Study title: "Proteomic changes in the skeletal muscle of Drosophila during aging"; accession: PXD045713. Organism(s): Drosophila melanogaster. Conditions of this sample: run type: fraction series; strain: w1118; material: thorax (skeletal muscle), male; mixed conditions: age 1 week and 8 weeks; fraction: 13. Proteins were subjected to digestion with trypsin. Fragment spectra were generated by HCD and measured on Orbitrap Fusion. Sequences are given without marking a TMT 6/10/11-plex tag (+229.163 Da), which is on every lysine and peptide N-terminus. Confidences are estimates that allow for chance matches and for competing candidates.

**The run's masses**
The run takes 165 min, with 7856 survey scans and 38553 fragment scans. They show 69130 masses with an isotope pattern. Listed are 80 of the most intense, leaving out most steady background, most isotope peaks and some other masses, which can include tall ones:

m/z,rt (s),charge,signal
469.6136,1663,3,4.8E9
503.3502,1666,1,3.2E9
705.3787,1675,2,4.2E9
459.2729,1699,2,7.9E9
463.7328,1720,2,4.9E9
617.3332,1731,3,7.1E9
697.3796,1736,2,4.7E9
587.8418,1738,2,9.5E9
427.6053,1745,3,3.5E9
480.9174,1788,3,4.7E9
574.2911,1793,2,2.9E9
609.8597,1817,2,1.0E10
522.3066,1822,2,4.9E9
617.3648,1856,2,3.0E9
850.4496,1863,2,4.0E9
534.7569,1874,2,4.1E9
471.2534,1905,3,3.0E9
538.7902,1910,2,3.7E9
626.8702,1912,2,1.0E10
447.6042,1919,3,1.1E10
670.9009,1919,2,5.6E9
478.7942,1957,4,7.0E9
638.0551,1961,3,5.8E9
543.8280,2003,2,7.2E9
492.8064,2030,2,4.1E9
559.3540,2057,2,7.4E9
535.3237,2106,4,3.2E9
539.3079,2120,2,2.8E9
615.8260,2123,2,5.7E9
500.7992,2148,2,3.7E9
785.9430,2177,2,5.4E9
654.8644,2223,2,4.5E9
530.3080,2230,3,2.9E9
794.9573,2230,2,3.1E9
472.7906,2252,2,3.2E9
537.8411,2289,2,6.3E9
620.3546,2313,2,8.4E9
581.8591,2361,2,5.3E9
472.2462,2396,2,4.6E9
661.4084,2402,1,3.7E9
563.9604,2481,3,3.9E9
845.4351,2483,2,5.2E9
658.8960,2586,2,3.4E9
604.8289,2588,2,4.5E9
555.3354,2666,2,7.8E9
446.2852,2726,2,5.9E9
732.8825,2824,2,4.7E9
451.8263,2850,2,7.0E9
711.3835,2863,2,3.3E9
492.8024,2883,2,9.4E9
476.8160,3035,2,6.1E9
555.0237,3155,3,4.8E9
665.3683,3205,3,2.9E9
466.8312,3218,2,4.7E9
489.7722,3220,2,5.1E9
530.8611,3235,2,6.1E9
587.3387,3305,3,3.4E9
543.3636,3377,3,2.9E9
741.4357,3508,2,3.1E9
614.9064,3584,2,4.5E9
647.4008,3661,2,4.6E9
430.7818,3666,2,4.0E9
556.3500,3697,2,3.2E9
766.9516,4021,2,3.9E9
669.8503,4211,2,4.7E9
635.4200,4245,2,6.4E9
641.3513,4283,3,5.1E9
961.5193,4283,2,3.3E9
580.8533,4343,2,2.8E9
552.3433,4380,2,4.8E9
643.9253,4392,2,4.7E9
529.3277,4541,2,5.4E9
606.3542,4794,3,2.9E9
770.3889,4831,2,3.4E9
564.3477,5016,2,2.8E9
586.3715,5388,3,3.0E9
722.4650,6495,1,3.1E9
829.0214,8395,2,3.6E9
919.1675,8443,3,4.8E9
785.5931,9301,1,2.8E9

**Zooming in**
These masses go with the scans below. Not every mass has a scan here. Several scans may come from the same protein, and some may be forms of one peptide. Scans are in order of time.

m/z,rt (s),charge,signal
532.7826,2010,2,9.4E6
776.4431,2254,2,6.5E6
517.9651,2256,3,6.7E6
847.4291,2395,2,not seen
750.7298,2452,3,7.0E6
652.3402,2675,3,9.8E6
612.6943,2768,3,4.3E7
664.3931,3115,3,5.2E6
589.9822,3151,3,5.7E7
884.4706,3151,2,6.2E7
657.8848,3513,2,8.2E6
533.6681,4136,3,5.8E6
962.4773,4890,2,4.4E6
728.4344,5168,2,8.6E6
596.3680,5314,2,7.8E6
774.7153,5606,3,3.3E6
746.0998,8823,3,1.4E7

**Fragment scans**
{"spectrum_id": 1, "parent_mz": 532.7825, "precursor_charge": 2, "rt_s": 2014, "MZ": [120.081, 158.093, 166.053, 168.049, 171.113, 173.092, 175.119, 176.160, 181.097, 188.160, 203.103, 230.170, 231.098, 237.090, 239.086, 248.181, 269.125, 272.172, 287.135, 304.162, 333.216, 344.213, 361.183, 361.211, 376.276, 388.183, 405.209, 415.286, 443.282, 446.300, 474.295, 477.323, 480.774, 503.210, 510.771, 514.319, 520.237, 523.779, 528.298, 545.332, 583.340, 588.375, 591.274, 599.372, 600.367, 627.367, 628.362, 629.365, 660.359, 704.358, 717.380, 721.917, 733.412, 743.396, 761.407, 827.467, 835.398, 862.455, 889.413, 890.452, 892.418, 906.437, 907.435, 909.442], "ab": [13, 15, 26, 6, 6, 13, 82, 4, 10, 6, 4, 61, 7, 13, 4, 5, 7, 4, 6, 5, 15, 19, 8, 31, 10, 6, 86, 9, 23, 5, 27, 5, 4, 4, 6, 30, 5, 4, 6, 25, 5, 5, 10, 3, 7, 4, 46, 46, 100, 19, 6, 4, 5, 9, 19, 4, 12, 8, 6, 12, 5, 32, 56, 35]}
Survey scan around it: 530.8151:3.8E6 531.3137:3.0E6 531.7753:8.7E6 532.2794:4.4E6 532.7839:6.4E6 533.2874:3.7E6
Call: MLADTER (confident)
Protein: Protein rogdi (rogdi, Q9VVE2)
Assigned peaks:
660.359 b4
405.209 y3
175.119 y1
230.170 cleaved tag
361.211 b1
474.295 b2
545.332 b3
704.358 y6
761.407 b5
158.093 y1-NH3
333.216 a1
890.452 b6
591.274 y5
743.396 b5-H2O
862.455 a6
231.098 int TE
287.135 y2-NH3
388.183 y3-NH3
304.162 y2
733.412 a5
520.237 y4
446.300 a2
523.779 precursor-H2O++
503.210 y4-NH3
203.103 int TE-CO

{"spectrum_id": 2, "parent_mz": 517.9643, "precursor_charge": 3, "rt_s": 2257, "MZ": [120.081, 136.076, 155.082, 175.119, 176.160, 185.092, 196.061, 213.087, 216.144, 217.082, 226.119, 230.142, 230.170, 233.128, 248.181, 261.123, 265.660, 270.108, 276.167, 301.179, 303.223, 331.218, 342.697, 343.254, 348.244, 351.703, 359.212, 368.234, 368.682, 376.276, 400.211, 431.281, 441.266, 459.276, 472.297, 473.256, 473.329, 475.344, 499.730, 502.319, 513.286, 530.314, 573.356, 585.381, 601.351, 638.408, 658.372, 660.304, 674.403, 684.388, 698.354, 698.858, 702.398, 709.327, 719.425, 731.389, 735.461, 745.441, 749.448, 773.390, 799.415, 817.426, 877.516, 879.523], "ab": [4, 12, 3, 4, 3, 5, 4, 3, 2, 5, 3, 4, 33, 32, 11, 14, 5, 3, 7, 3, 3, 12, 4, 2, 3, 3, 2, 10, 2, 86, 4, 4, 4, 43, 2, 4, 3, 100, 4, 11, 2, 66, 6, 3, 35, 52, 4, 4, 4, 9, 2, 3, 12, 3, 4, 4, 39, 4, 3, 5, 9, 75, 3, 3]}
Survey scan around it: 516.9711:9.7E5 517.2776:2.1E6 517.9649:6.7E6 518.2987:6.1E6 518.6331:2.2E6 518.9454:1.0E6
Call: TQAATDPYVK (confident)
Protein: RE67111p (Syt4, Q8SYD5)
Assigned peaks:
475.344 y2
376.276 y1
817.426 b6
530.314 b3
638.408 y3
459.276 b2
735.461 y4
601.351 b4
230.170 cleaved tag
233.128 int PY-CO
261.123 int PY
136.076 imm Y
702.398 b5
331.218 b1
502.319 a3
368.234 y4++
684.388 b5-H2O
799.415 b6-H2O
573.356 a4
217.082 int TD
185.092 int DP-CO
441.266 b2-H2O
674.403 a5
431.281 a2
303.223 a1
213.087 int DP
513.286 b3-NH3

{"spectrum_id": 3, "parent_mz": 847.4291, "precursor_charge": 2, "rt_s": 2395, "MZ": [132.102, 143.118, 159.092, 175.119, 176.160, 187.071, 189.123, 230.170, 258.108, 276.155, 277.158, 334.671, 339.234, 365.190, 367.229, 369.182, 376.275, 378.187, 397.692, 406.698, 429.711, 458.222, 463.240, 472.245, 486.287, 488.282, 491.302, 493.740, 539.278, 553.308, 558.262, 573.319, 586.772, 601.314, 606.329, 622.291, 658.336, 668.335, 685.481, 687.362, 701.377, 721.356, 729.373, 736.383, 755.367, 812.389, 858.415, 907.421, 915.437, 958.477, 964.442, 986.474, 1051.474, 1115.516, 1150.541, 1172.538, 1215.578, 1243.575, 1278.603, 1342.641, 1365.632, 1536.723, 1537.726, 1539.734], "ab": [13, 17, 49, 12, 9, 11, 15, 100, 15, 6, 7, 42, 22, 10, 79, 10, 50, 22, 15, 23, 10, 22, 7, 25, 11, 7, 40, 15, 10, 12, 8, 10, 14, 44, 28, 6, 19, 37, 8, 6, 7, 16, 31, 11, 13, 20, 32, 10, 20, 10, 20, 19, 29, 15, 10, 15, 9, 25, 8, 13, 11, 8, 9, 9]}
Call: TNGAYHFGEALER (probable)
Protein: Ran GTPase-activating protein (RanGAP, Q9VIW3)
Assigned peaks:
230.170 cleaved tag
175.119 y1
736.383 b5
573.319 b4
958.477 y8
488.282 y4

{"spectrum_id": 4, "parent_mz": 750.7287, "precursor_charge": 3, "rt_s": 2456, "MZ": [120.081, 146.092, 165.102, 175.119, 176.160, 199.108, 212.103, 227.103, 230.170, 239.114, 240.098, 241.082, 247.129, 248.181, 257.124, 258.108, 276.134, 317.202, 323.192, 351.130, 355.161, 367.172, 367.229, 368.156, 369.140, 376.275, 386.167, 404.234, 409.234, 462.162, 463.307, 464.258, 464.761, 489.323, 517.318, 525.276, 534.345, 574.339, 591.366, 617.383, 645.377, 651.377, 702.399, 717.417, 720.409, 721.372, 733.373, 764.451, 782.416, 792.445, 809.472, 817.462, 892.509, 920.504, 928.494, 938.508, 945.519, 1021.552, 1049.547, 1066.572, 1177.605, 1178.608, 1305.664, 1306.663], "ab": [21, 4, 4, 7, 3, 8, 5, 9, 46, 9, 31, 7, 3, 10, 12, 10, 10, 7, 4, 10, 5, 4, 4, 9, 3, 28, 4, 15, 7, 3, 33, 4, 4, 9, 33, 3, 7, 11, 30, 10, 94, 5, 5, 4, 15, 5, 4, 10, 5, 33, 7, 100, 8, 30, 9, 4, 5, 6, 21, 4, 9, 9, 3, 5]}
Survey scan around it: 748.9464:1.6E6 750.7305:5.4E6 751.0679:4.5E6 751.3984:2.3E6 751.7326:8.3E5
Call: SSLQFQEQQQPEQSK (confident)
Protein: RNA-directed DNA polymerase (ORF, Q94885)
Assigned peaks:
817.462 y5
645.377 b4
230.170 cleaved tag
463.307 y2
517.318 b3
792.445 b5
240.098 int QE-H2O
920.504 b6
591.366 y3
376.275 y1
120.081 imm F
1049.547 b7
404.234 b2
720.409 y4
257.124 int QQ
574.339 y3-NH3
617.383 a4
276.134 int QF
258.108 int QE
764.451 a5
489.323 a3
1178.608 b8 iso1
1177.605 b8
928.494 y6-NH3
227.103 int PE
368.156 int QEQ-H2O
199.108 int PE-CO
892.509 a6
317.202 b1
409.234 y5++
1021.552 a7
945.519 y6
355.161 int QPE
1306.663 b9 iso1
702.399 y4-H2O
386.167 int QEQ
464.761 y6-H2O++ iso1
464.258 y6-H2O++
1305.664 b9

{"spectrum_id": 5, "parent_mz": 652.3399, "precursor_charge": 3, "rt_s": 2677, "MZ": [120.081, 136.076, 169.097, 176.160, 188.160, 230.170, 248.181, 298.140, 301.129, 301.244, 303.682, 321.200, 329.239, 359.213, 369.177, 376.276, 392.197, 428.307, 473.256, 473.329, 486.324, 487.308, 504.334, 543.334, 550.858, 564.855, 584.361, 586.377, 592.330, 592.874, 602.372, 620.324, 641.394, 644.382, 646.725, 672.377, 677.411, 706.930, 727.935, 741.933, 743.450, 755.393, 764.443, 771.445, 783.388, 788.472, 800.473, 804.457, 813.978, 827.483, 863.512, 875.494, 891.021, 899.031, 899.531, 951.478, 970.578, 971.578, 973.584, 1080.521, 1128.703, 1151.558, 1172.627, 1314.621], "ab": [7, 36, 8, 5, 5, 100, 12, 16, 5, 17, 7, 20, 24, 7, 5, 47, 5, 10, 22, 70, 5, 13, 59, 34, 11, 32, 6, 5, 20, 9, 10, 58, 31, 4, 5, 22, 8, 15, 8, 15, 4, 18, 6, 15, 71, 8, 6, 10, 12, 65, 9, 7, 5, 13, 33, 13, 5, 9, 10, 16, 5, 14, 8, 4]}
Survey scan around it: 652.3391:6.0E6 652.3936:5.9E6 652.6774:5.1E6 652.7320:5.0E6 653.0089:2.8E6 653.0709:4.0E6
Call: ENFYPAEAYHQK (confident)
Protein: Peptide methionine sulfoxide reductase (MsrA, P08761)
Assigned peaks:
230.170 cleaved tag
783.388 b4
504.334 y2
620.324 b3
376.276 y1
136.076 imm Y
641.394 y3
473.256 b2
321.200 y3++
592.330 a3
755.393 a4
1080.521 b7
298.140 int PAE
1151.558 b8
487.308 y2-NH3
951.478 b6
804.457 y4
1172.627 y8
359.213 b1
120.081 imm F
875.494 y5
486.324 y2-H2O
369.177 int PAEA
1314.621 b9

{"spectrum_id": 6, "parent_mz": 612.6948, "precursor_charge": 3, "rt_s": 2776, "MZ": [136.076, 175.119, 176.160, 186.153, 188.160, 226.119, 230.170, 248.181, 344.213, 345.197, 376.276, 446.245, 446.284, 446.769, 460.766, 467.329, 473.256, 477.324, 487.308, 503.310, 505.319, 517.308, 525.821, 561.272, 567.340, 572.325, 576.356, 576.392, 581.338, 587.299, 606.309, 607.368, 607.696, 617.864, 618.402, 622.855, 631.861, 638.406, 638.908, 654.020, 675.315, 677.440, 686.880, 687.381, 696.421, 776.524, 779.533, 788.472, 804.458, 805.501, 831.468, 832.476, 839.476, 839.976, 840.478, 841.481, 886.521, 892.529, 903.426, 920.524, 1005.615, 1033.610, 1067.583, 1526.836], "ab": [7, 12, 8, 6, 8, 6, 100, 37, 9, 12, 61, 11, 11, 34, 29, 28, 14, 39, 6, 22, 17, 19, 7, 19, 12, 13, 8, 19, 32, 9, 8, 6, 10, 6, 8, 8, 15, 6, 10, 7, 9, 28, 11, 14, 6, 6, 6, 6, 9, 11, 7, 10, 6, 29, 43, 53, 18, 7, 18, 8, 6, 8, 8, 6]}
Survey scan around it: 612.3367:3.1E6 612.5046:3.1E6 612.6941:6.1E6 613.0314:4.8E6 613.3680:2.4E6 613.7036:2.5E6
Call: TDDNLDSLKK (probable)
Protein: adenylate kinase (Cmpk, Q8IGD0)
Assigned peaks:
230.170 cleaved tag
376.276 y1
467.329 y4++
561.272 b3
903.426 b6
446.245 b2
675.315 b4
638.406 y7++

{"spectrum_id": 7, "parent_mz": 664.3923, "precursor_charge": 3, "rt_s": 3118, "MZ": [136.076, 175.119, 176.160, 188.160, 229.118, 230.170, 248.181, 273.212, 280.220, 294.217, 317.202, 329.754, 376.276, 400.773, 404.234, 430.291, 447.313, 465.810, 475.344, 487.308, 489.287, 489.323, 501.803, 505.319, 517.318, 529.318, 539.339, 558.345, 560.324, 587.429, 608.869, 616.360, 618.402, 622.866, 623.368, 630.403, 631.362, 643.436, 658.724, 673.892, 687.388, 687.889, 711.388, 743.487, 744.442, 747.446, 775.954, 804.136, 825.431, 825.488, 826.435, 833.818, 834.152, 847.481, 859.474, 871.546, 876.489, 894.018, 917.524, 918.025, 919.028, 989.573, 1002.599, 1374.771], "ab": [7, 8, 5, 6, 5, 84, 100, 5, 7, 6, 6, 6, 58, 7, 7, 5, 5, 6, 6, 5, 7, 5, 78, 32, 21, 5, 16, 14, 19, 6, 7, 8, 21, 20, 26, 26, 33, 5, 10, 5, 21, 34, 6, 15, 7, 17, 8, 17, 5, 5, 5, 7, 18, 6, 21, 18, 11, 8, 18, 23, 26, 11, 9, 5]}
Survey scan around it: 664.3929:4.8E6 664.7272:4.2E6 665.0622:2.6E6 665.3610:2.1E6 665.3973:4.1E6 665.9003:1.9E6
Call: KVNSDLEEIEK (confident)
Protein: Structural maintenance of chromosomes protein (SMC3, Q24098)
Assigned peaks:
230.170 cleaved tag
501.803 b5++
376.276 y1
687.889 b8++ iso1
505.319 y2
623.368 b7++ iso1
687.388 b8++
618.402 y3
622.866 b7++
747.446 y4
558.345 b6++
876.489 y5
989.573 y6
658.724 precursor-NH3+++
1002.599 b5
400.773 b3++
587.429 b1
294.217 b1++
487.308 y2-H2O

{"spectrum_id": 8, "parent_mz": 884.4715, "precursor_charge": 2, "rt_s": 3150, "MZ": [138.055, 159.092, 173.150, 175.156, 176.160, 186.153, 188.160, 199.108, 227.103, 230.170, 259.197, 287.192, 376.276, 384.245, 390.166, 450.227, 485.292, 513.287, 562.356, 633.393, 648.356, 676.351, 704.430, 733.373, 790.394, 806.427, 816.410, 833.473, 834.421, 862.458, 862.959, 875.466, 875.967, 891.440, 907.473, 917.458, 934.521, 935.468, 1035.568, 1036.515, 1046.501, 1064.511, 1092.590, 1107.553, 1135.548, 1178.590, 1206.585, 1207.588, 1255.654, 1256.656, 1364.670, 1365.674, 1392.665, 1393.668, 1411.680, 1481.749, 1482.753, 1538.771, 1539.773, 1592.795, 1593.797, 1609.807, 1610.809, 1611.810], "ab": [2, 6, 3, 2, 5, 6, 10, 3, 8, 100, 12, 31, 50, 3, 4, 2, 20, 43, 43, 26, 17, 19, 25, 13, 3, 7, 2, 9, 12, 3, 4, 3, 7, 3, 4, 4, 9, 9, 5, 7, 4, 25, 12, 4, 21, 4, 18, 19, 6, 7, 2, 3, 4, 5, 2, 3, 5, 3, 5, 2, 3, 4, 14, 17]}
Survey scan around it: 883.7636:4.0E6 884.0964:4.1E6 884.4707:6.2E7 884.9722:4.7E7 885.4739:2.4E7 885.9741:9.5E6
Call: GPEYGTTEAAWK (confident)
Protein: Syndapin, isoform C (Synd, A0A0B4KH28)
Assigned peaks:
230.170 cleaved tag
376.276 y1
513.287 b3
562.356 y2
287.192 b1
633.393 y3
704.430 y4
1064.511 b8
1135.548 b9
485.292 a3
676.351 b4
1207.588 b10 iso1
1206.585 b10
648.356 a4
733.373 b5
259.197 a1
1092.590 y8
834.421 b6
934.521 y6
935.468 b7
833.473 y5
227.103 int PE
806.427 a6
1256.656 y9 iso1
1036.515 a8
159.092 imm W
1255.654 y9
1035.568 y7
1393.668 b11 iso1
1482.753 y11 iso1
907.473 a7
1107.553 a9
1392.665 b11
390.166 int PEY
917.458 b7-H2O
1178.590 a10
1046.501 b8-H2O
384.245 b2
1365.674 a11 iso1
1481.749 y11
199.108 int PE-CO
875.466 precursor-H2O++
816.410 b6-H2O
1364.670 a11

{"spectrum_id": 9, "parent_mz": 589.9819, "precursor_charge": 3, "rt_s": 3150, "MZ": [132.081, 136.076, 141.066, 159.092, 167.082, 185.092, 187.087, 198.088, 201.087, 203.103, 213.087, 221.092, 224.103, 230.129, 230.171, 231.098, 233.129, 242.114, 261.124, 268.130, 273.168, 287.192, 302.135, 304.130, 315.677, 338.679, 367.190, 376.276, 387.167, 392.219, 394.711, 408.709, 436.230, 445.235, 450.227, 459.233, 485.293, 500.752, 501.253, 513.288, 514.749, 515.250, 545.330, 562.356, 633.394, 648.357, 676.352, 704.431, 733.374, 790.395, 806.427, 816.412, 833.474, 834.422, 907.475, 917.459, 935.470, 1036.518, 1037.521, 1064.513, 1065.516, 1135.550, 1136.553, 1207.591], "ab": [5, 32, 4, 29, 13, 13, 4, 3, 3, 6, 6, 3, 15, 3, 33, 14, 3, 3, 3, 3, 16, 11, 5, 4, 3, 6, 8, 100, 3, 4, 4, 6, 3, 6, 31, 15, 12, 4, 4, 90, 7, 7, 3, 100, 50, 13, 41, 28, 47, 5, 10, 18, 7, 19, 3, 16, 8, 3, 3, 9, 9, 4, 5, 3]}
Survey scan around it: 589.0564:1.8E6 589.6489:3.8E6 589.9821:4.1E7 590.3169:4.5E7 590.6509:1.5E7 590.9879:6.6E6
Same neutral mass as scan 8, in a different charge state and at about the same time. The peaks in common include that scan's b7, b8, b9, y1, y2, y3, y4 and y5.
Call: GPEYGTTEAAWK (confident)
Protein: Syndapin, isoform C (Synd, A0A0B4KH28)
Assigned peaks:
376.276 y1
562.356 y2
513.288 b3
633.394 y3
733.374 b5
676.352 b4
230.171 cleaved tag
136.076 imm Y
159.092 imm W
704.431 y4
834.422 b6
816.412 b6-H2O
273.168 y2-NH3++
917.459 b7-H2O
231.098 int TE
185.092 int TT-H2O
648.357 a4
485.293 a3
287.192 b1
806.427 a6
1065.516 b8 iso1
1064.513 b8
935.470 b7
833.474 y5
203.103 int TT
213.087 int TE-H2O
1136.553 b9 iso1
302.135 int TEA
1135.550 b9
1037.521 a8 iso1
1036.518 a8
545.330 y2-NH3
907.475 a7
201.087 int EA
221.092 int YG

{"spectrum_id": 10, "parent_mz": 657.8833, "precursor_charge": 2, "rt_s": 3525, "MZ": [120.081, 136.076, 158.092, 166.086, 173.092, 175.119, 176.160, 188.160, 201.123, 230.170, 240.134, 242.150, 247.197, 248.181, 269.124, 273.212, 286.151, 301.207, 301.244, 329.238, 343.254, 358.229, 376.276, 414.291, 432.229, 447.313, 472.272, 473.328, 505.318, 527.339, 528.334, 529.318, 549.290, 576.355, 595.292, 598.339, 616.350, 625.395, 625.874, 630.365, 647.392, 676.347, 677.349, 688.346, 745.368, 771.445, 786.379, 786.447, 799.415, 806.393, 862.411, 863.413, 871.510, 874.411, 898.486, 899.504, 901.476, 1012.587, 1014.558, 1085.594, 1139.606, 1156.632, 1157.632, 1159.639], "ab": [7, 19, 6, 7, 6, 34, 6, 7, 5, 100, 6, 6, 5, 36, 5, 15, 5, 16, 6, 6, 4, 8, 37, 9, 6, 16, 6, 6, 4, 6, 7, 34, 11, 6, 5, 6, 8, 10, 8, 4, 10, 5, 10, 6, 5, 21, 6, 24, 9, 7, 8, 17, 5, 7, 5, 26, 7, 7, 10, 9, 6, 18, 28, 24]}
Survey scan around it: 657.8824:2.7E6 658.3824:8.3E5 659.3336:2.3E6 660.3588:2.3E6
Call: ALDELQLQR (confident)
Protein: Structural maintenance of chromosomes protein (SMC3, Q24098)
Assigned peaks:
230.170 cleaved tag
529.318 b3
175.119 y1
899.504 b6
786.447 y6
771.445 b5
301.207 b1
273.212 a1
1014.558 y8
414.291 b2
901.476 y7
1012.587 b7
158.092 y1-NH3
286.151 y2-NH3
871.510 a6

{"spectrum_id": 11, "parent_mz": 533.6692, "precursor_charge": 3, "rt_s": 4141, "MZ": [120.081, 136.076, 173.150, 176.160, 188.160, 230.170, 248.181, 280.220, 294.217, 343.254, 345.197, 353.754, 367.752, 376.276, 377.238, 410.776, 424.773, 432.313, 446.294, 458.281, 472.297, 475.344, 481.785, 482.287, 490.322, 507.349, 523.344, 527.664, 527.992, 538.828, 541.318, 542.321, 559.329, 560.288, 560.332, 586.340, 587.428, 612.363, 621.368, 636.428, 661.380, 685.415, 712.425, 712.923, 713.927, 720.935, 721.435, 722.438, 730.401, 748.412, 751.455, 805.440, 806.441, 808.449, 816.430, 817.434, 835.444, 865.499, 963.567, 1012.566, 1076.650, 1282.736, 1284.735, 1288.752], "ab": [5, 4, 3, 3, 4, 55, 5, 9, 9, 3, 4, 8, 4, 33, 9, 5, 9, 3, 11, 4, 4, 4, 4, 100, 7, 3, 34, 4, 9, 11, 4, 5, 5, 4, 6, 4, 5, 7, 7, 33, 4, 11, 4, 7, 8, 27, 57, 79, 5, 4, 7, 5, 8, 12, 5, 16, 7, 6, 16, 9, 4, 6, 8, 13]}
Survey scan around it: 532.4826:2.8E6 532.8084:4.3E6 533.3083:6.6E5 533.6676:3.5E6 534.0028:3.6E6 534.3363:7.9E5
Call: KFNDIFK (confident)
Protein: Carnitine O-octanoyltransferase, isoform A (CROT, Q9VB02)
Assigned peaks:
482.287 b4++
230.170 cleaved tag
523.344 y2
376.276 y1
636.428 y3
963.567 b4
538.828 b5++
1012.566 y6
424.773 b3++
527.992 precursor-NH3+++
294.217 b1++
751.455 y4
612.363 b6++
865.499 y5
587.428 b1
120.081 imm F
367.752 b2++
1076.650 b5
527.664 precursor-H2O+++

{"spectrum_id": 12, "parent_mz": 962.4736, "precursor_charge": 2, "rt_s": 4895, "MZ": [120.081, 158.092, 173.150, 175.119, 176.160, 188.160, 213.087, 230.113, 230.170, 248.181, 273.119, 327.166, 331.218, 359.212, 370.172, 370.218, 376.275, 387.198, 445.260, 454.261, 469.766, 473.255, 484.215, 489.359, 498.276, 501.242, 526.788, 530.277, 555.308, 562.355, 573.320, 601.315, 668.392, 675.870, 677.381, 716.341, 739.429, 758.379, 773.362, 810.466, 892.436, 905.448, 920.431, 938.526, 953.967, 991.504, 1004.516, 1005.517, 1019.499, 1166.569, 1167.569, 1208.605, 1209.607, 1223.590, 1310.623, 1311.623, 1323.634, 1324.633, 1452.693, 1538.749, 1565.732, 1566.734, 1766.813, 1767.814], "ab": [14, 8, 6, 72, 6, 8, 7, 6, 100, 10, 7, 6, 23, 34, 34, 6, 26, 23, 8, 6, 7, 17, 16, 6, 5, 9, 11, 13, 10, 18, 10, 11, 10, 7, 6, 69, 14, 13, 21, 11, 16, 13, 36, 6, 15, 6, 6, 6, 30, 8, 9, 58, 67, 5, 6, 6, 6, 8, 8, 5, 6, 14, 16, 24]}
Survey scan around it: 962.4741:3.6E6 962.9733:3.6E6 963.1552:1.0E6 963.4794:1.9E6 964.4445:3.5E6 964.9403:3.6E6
Call: ENGADGFVFGSLNPDR (confident)
Protein: Copper homeostasis protein cutC homolog (CG6136, Q9VF71)
Assigned peaks:
230.170 cleaved tag
175.119 y1
716.341 b5
1209.607 y11 iso1
1208.605 y11
920.431 b7
370.172 y3-NH3
359.212 b1
1019.499 b8
331.218 a1
387.198 y3
773.362 b6
473.255 b2
484.215 y4-NH3
892.436 a7
953.967 precursor-NH3++
120.081 imm F
530.277 b3
905.448 y8
758.379 y7
601.315 b4
573.320 a4
501.242 y4
1167.569 b9 iso1
1324.633 y12 iso1
158.092 y1-NH3
445.260 a2
1166.569 b9
213.087 int PD
273.119 y2-NH3
1565.732 y15
1005.517 y9 iso1
1311.623 b11 iso1
1004.516 y9
1323.634 y12
1310.623 b11
991.504 a8
1223.590 b10
Apparently also in the isolation window: SHTIAAQGGINAALGNMEEDDWK/3 at m/z 962.82, with y1 376.275, b2 454.261, b3 555.308, y2 562.355, b4 668.392, y3 677.381, b5 739.429, b6 810.466, b7 938.526

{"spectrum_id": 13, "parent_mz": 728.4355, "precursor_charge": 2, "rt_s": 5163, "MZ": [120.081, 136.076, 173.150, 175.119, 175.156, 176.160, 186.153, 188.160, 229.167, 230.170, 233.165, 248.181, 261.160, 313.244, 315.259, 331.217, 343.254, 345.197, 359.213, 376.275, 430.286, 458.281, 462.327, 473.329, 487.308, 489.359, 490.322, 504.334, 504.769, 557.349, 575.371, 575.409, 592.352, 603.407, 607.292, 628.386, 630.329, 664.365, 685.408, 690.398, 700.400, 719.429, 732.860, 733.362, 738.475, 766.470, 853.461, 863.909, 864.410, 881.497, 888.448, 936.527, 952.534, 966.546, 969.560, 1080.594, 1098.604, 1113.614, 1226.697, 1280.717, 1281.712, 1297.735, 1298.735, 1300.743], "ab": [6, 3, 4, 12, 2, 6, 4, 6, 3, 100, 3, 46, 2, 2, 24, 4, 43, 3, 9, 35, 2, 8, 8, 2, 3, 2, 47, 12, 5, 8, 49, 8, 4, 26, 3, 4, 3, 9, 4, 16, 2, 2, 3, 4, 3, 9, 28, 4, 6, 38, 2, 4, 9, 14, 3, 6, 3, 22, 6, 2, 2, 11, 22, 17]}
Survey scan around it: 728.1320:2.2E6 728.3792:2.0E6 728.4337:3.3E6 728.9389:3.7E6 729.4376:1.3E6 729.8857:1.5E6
Call: LFIYDAQK (confident)
Protein: Nuclear pore complex protein Nup75 (Nup75, A1YK02)
Assigned peaks:
230.170 cleaved tag
575.371 y3
490.322 b2
343.254 b1
881.497 b5
376.275 y1
853.461 y5
603.407 b3
315.259 a1
1113.614 y7
690.398 y4
966.546 y6
504.334 y2
952.534 b6
766.470 b4
462.327 a2
575.409 a3
120.081 imm F
1080.594 b7
487.308 y2-NH3
136.076 imm Y
233.165 int FI-CO
738.475 a4
719.429 precursor-H2O++
261.160 int FI

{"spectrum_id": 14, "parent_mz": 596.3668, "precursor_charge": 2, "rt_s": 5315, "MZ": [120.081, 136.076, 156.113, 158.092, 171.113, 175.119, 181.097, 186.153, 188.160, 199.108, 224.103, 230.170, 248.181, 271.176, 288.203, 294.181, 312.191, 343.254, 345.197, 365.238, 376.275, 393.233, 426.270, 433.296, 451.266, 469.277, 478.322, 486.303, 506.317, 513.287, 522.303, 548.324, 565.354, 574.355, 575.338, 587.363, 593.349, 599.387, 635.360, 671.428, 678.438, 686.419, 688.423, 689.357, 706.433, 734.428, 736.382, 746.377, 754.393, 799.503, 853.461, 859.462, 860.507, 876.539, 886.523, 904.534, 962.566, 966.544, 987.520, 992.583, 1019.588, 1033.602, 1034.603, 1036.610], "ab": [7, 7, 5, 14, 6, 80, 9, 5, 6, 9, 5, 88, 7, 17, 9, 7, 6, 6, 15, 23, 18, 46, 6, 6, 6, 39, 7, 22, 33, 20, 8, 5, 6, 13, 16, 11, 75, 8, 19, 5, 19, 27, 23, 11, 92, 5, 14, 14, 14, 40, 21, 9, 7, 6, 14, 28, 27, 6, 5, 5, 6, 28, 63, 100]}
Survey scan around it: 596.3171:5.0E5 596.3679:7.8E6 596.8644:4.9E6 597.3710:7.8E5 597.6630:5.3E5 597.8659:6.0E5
Call: YLSLPTLR (confident)
Protein: RH60839p (rumpel, Q8MSS3)
Assigned peaks:
706.433 b4
230.170 cleaved tag
175.119 y1
593.349 b3
393.233 b1
799.503 y7
469.277 y4-NH3
506.317 b2
904.534 b6
686.419 y6
365.238 a1
688.423 b4-H2O
486.303 y4
678.438 a4
271.176 y2-NH3
575.338 b3-H2O
886.523 b6-H2O
158.092 y1-NH3
587.363 precursor-H2O++
288.203 y2
199.108 int PT
181.097 int PT-H2O
599.387 y5
136.076 imm Y
478.322 a2
294.181 int LPT-H2O
565.354 a3
876.539 a6
171.113 int PT-CO
312.191 int LPT

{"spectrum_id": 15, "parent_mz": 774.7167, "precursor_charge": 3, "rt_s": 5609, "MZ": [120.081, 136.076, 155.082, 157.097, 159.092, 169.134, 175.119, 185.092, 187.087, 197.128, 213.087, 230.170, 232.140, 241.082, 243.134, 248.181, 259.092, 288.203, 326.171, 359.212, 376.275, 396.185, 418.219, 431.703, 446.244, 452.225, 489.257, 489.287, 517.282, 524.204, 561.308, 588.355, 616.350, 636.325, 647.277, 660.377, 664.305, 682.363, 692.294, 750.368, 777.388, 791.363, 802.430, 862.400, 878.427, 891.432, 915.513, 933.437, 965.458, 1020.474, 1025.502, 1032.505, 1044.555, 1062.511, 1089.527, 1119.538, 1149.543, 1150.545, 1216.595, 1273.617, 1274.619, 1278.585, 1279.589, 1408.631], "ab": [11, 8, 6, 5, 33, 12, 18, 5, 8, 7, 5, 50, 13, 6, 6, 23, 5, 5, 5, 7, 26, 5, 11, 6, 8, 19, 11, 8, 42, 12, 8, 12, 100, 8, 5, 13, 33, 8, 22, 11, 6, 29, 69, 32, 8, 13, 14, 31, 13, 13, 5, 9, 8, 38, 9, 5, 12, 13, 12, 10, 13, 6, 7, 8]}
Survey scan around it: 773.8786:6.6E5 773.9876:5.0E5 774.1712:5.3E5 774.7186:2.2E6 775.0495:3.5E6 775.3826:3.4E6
Call: ESAVWIEESPSQNFAWGR (confident)
Protein: Exocyst complex component 2 (Sec5, Q9VQQ9)
Assigned peaks:
616.350 b4
802.430 b5
230.170 cleaved tag
517.282 b3
1062.511 y9
159.092 imm W
175.119 y1
915.513 b6
1150.545 y10 iso1
965.458 y8
232.140 y2
588.355 a4
1149.543 y10
418.219 y3
489.257 y4
750.368 y6
120.081 imm F
636.325 y5
1044.555 b7
489.287 a3
878.427 y7
446.244 b2
359.212 b1
1279.589 y11 iso1
243.134 int IE
241.082 int EE-H2O
1278.585 y11
185.092 int SP
157.097 int SP-CO
259.092 int EE

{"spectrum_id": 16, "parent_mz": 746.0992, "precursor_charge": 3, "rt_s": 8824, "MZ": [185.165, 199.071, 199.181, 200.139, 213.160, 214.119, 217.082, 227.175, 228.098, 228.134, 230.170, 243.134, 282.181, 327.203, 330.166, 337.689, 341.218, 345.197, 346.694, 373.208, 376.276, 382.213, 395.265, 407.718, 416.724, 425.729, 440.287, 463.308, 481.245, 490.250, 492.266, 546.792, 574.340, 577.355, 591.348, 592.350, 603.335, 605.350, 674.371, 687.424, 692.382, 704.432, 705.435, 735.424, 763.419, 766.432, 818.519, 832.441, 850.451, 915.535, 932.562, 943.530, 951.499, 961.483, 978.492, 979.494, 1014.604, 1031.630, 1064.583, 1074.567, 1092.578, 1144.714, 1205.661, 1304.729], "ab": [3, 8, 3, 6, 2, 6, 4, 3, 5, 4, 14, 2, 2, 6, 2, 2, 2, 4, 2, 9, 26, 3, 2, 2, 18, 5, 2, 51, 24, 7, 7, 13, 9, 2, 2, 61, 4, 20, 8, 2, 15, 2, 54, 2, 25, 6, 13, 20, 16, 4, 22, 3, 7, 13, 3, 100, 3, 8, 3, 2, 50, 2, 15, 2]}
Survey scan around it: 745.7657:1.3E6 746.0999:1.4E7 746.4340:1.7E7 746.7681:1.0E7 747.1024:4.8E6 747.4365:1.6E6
Call: DFLSASELLVNLLESK (confident)
Protein: Nuclear pore complex protein Nup75 (Nup75, A1YK02)
Assigned peaks:
979.494 b7
592.350 y3
705.435 y4
463.308 y2
1092.578 b8
376.276 y1
763.419 b5
932.562 y6
605.350 b3
832.441 b6-H2O
850.451 b6
692.382 b4
1205.661 b9
230.170 cleaved tag
961.483 b7-H2O
818.519 y5
574.340 y3-H2O
1031.630 y7
199.071 int SE-H2O
674.371 b4-H2O
951.499 a7
492.266 b2
327.203 int LVN
214.119 int VN
200.139 int NL-CO
217.082 int SE
915.535 y6-NH3
228.134 int NL
345.197 b1
199.181 int LL-CO
1064.583 a8
227.175 int LL
1014.604 y7-NH3
185.165 int LV-CO
687.424 y4-H2O
1304.729 b10
341.218 int NLL
1074.567 b8-H2O
330.166 int SEL
213.160 int LV
243.134 int EL
735.424 a5
1144.714 y8
440.287 int LLVN
577.355 a3

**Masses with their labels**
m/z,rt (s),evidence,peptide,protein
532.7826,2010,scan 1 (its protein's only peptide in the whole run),MLADTER,rogdi (rests on one peptide)
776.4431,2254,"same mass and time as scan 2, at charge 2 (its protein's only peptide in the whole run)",TQAATDPYVK,Syt4 (rests on one peptide)
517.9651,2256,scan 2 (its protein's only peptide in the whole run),TQAATDPYVK,Syt4 (rests on one peptide)
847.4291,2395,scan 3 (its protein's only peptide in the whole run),TNGAYHFGEALER,RanGAP (rests on one peptide)
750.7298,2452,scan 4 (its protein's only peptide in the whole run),SSLQFQEQQQPEQSK,ORF (rests on one peptide)
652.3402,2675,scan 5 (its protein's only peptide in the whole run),ENFYPAEAYHQK,MsrA (rests on one peptide)
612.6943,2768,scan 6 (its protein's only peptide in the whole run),TDDNLDSLKK,Cmpk (rests on one peptide)
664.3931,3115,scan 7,KVNSDLEEIEK,SMC3
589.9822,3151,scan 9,GPEYGTTEAAWK,Synd
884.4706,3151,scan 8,GPEYGTTEAAWK,Synd
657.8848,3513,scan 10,ALDELQLQR,SMC3
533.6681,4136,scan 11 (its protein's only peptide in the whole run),KFNDIFK,CROT (rests on one peptide)
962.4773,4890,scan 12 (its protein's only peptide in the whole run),ENGADGFVFGSLNPDR,CG6136 (rests on one peptide)
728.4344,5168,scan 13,LFIYDAQK,Nup75
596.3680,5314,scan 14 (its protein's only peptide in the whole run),YLSLPTLR,rumpel (rests on one peptide)
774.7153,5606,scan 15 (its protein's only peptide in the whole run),ESAVWIEESPSQNFAWGR,Sec5 (rests on one peptide)
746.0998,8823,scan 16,DFLSASELLVNLLESK,Nup75

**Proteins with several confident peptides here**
- Scans 7 and 10: 2 peptides of Structural maintenance of chromosomes protein (SMC3, Q24098). These scans cover residues 269-277 and 906-916 of its 1231 residues.
- Scans 13 and 16: 2 peptides of Nuclear pore complex protein Nup75 (Nup75, A1YK02). These scans cover residues 360-367 and 556-571 of its 668 residues.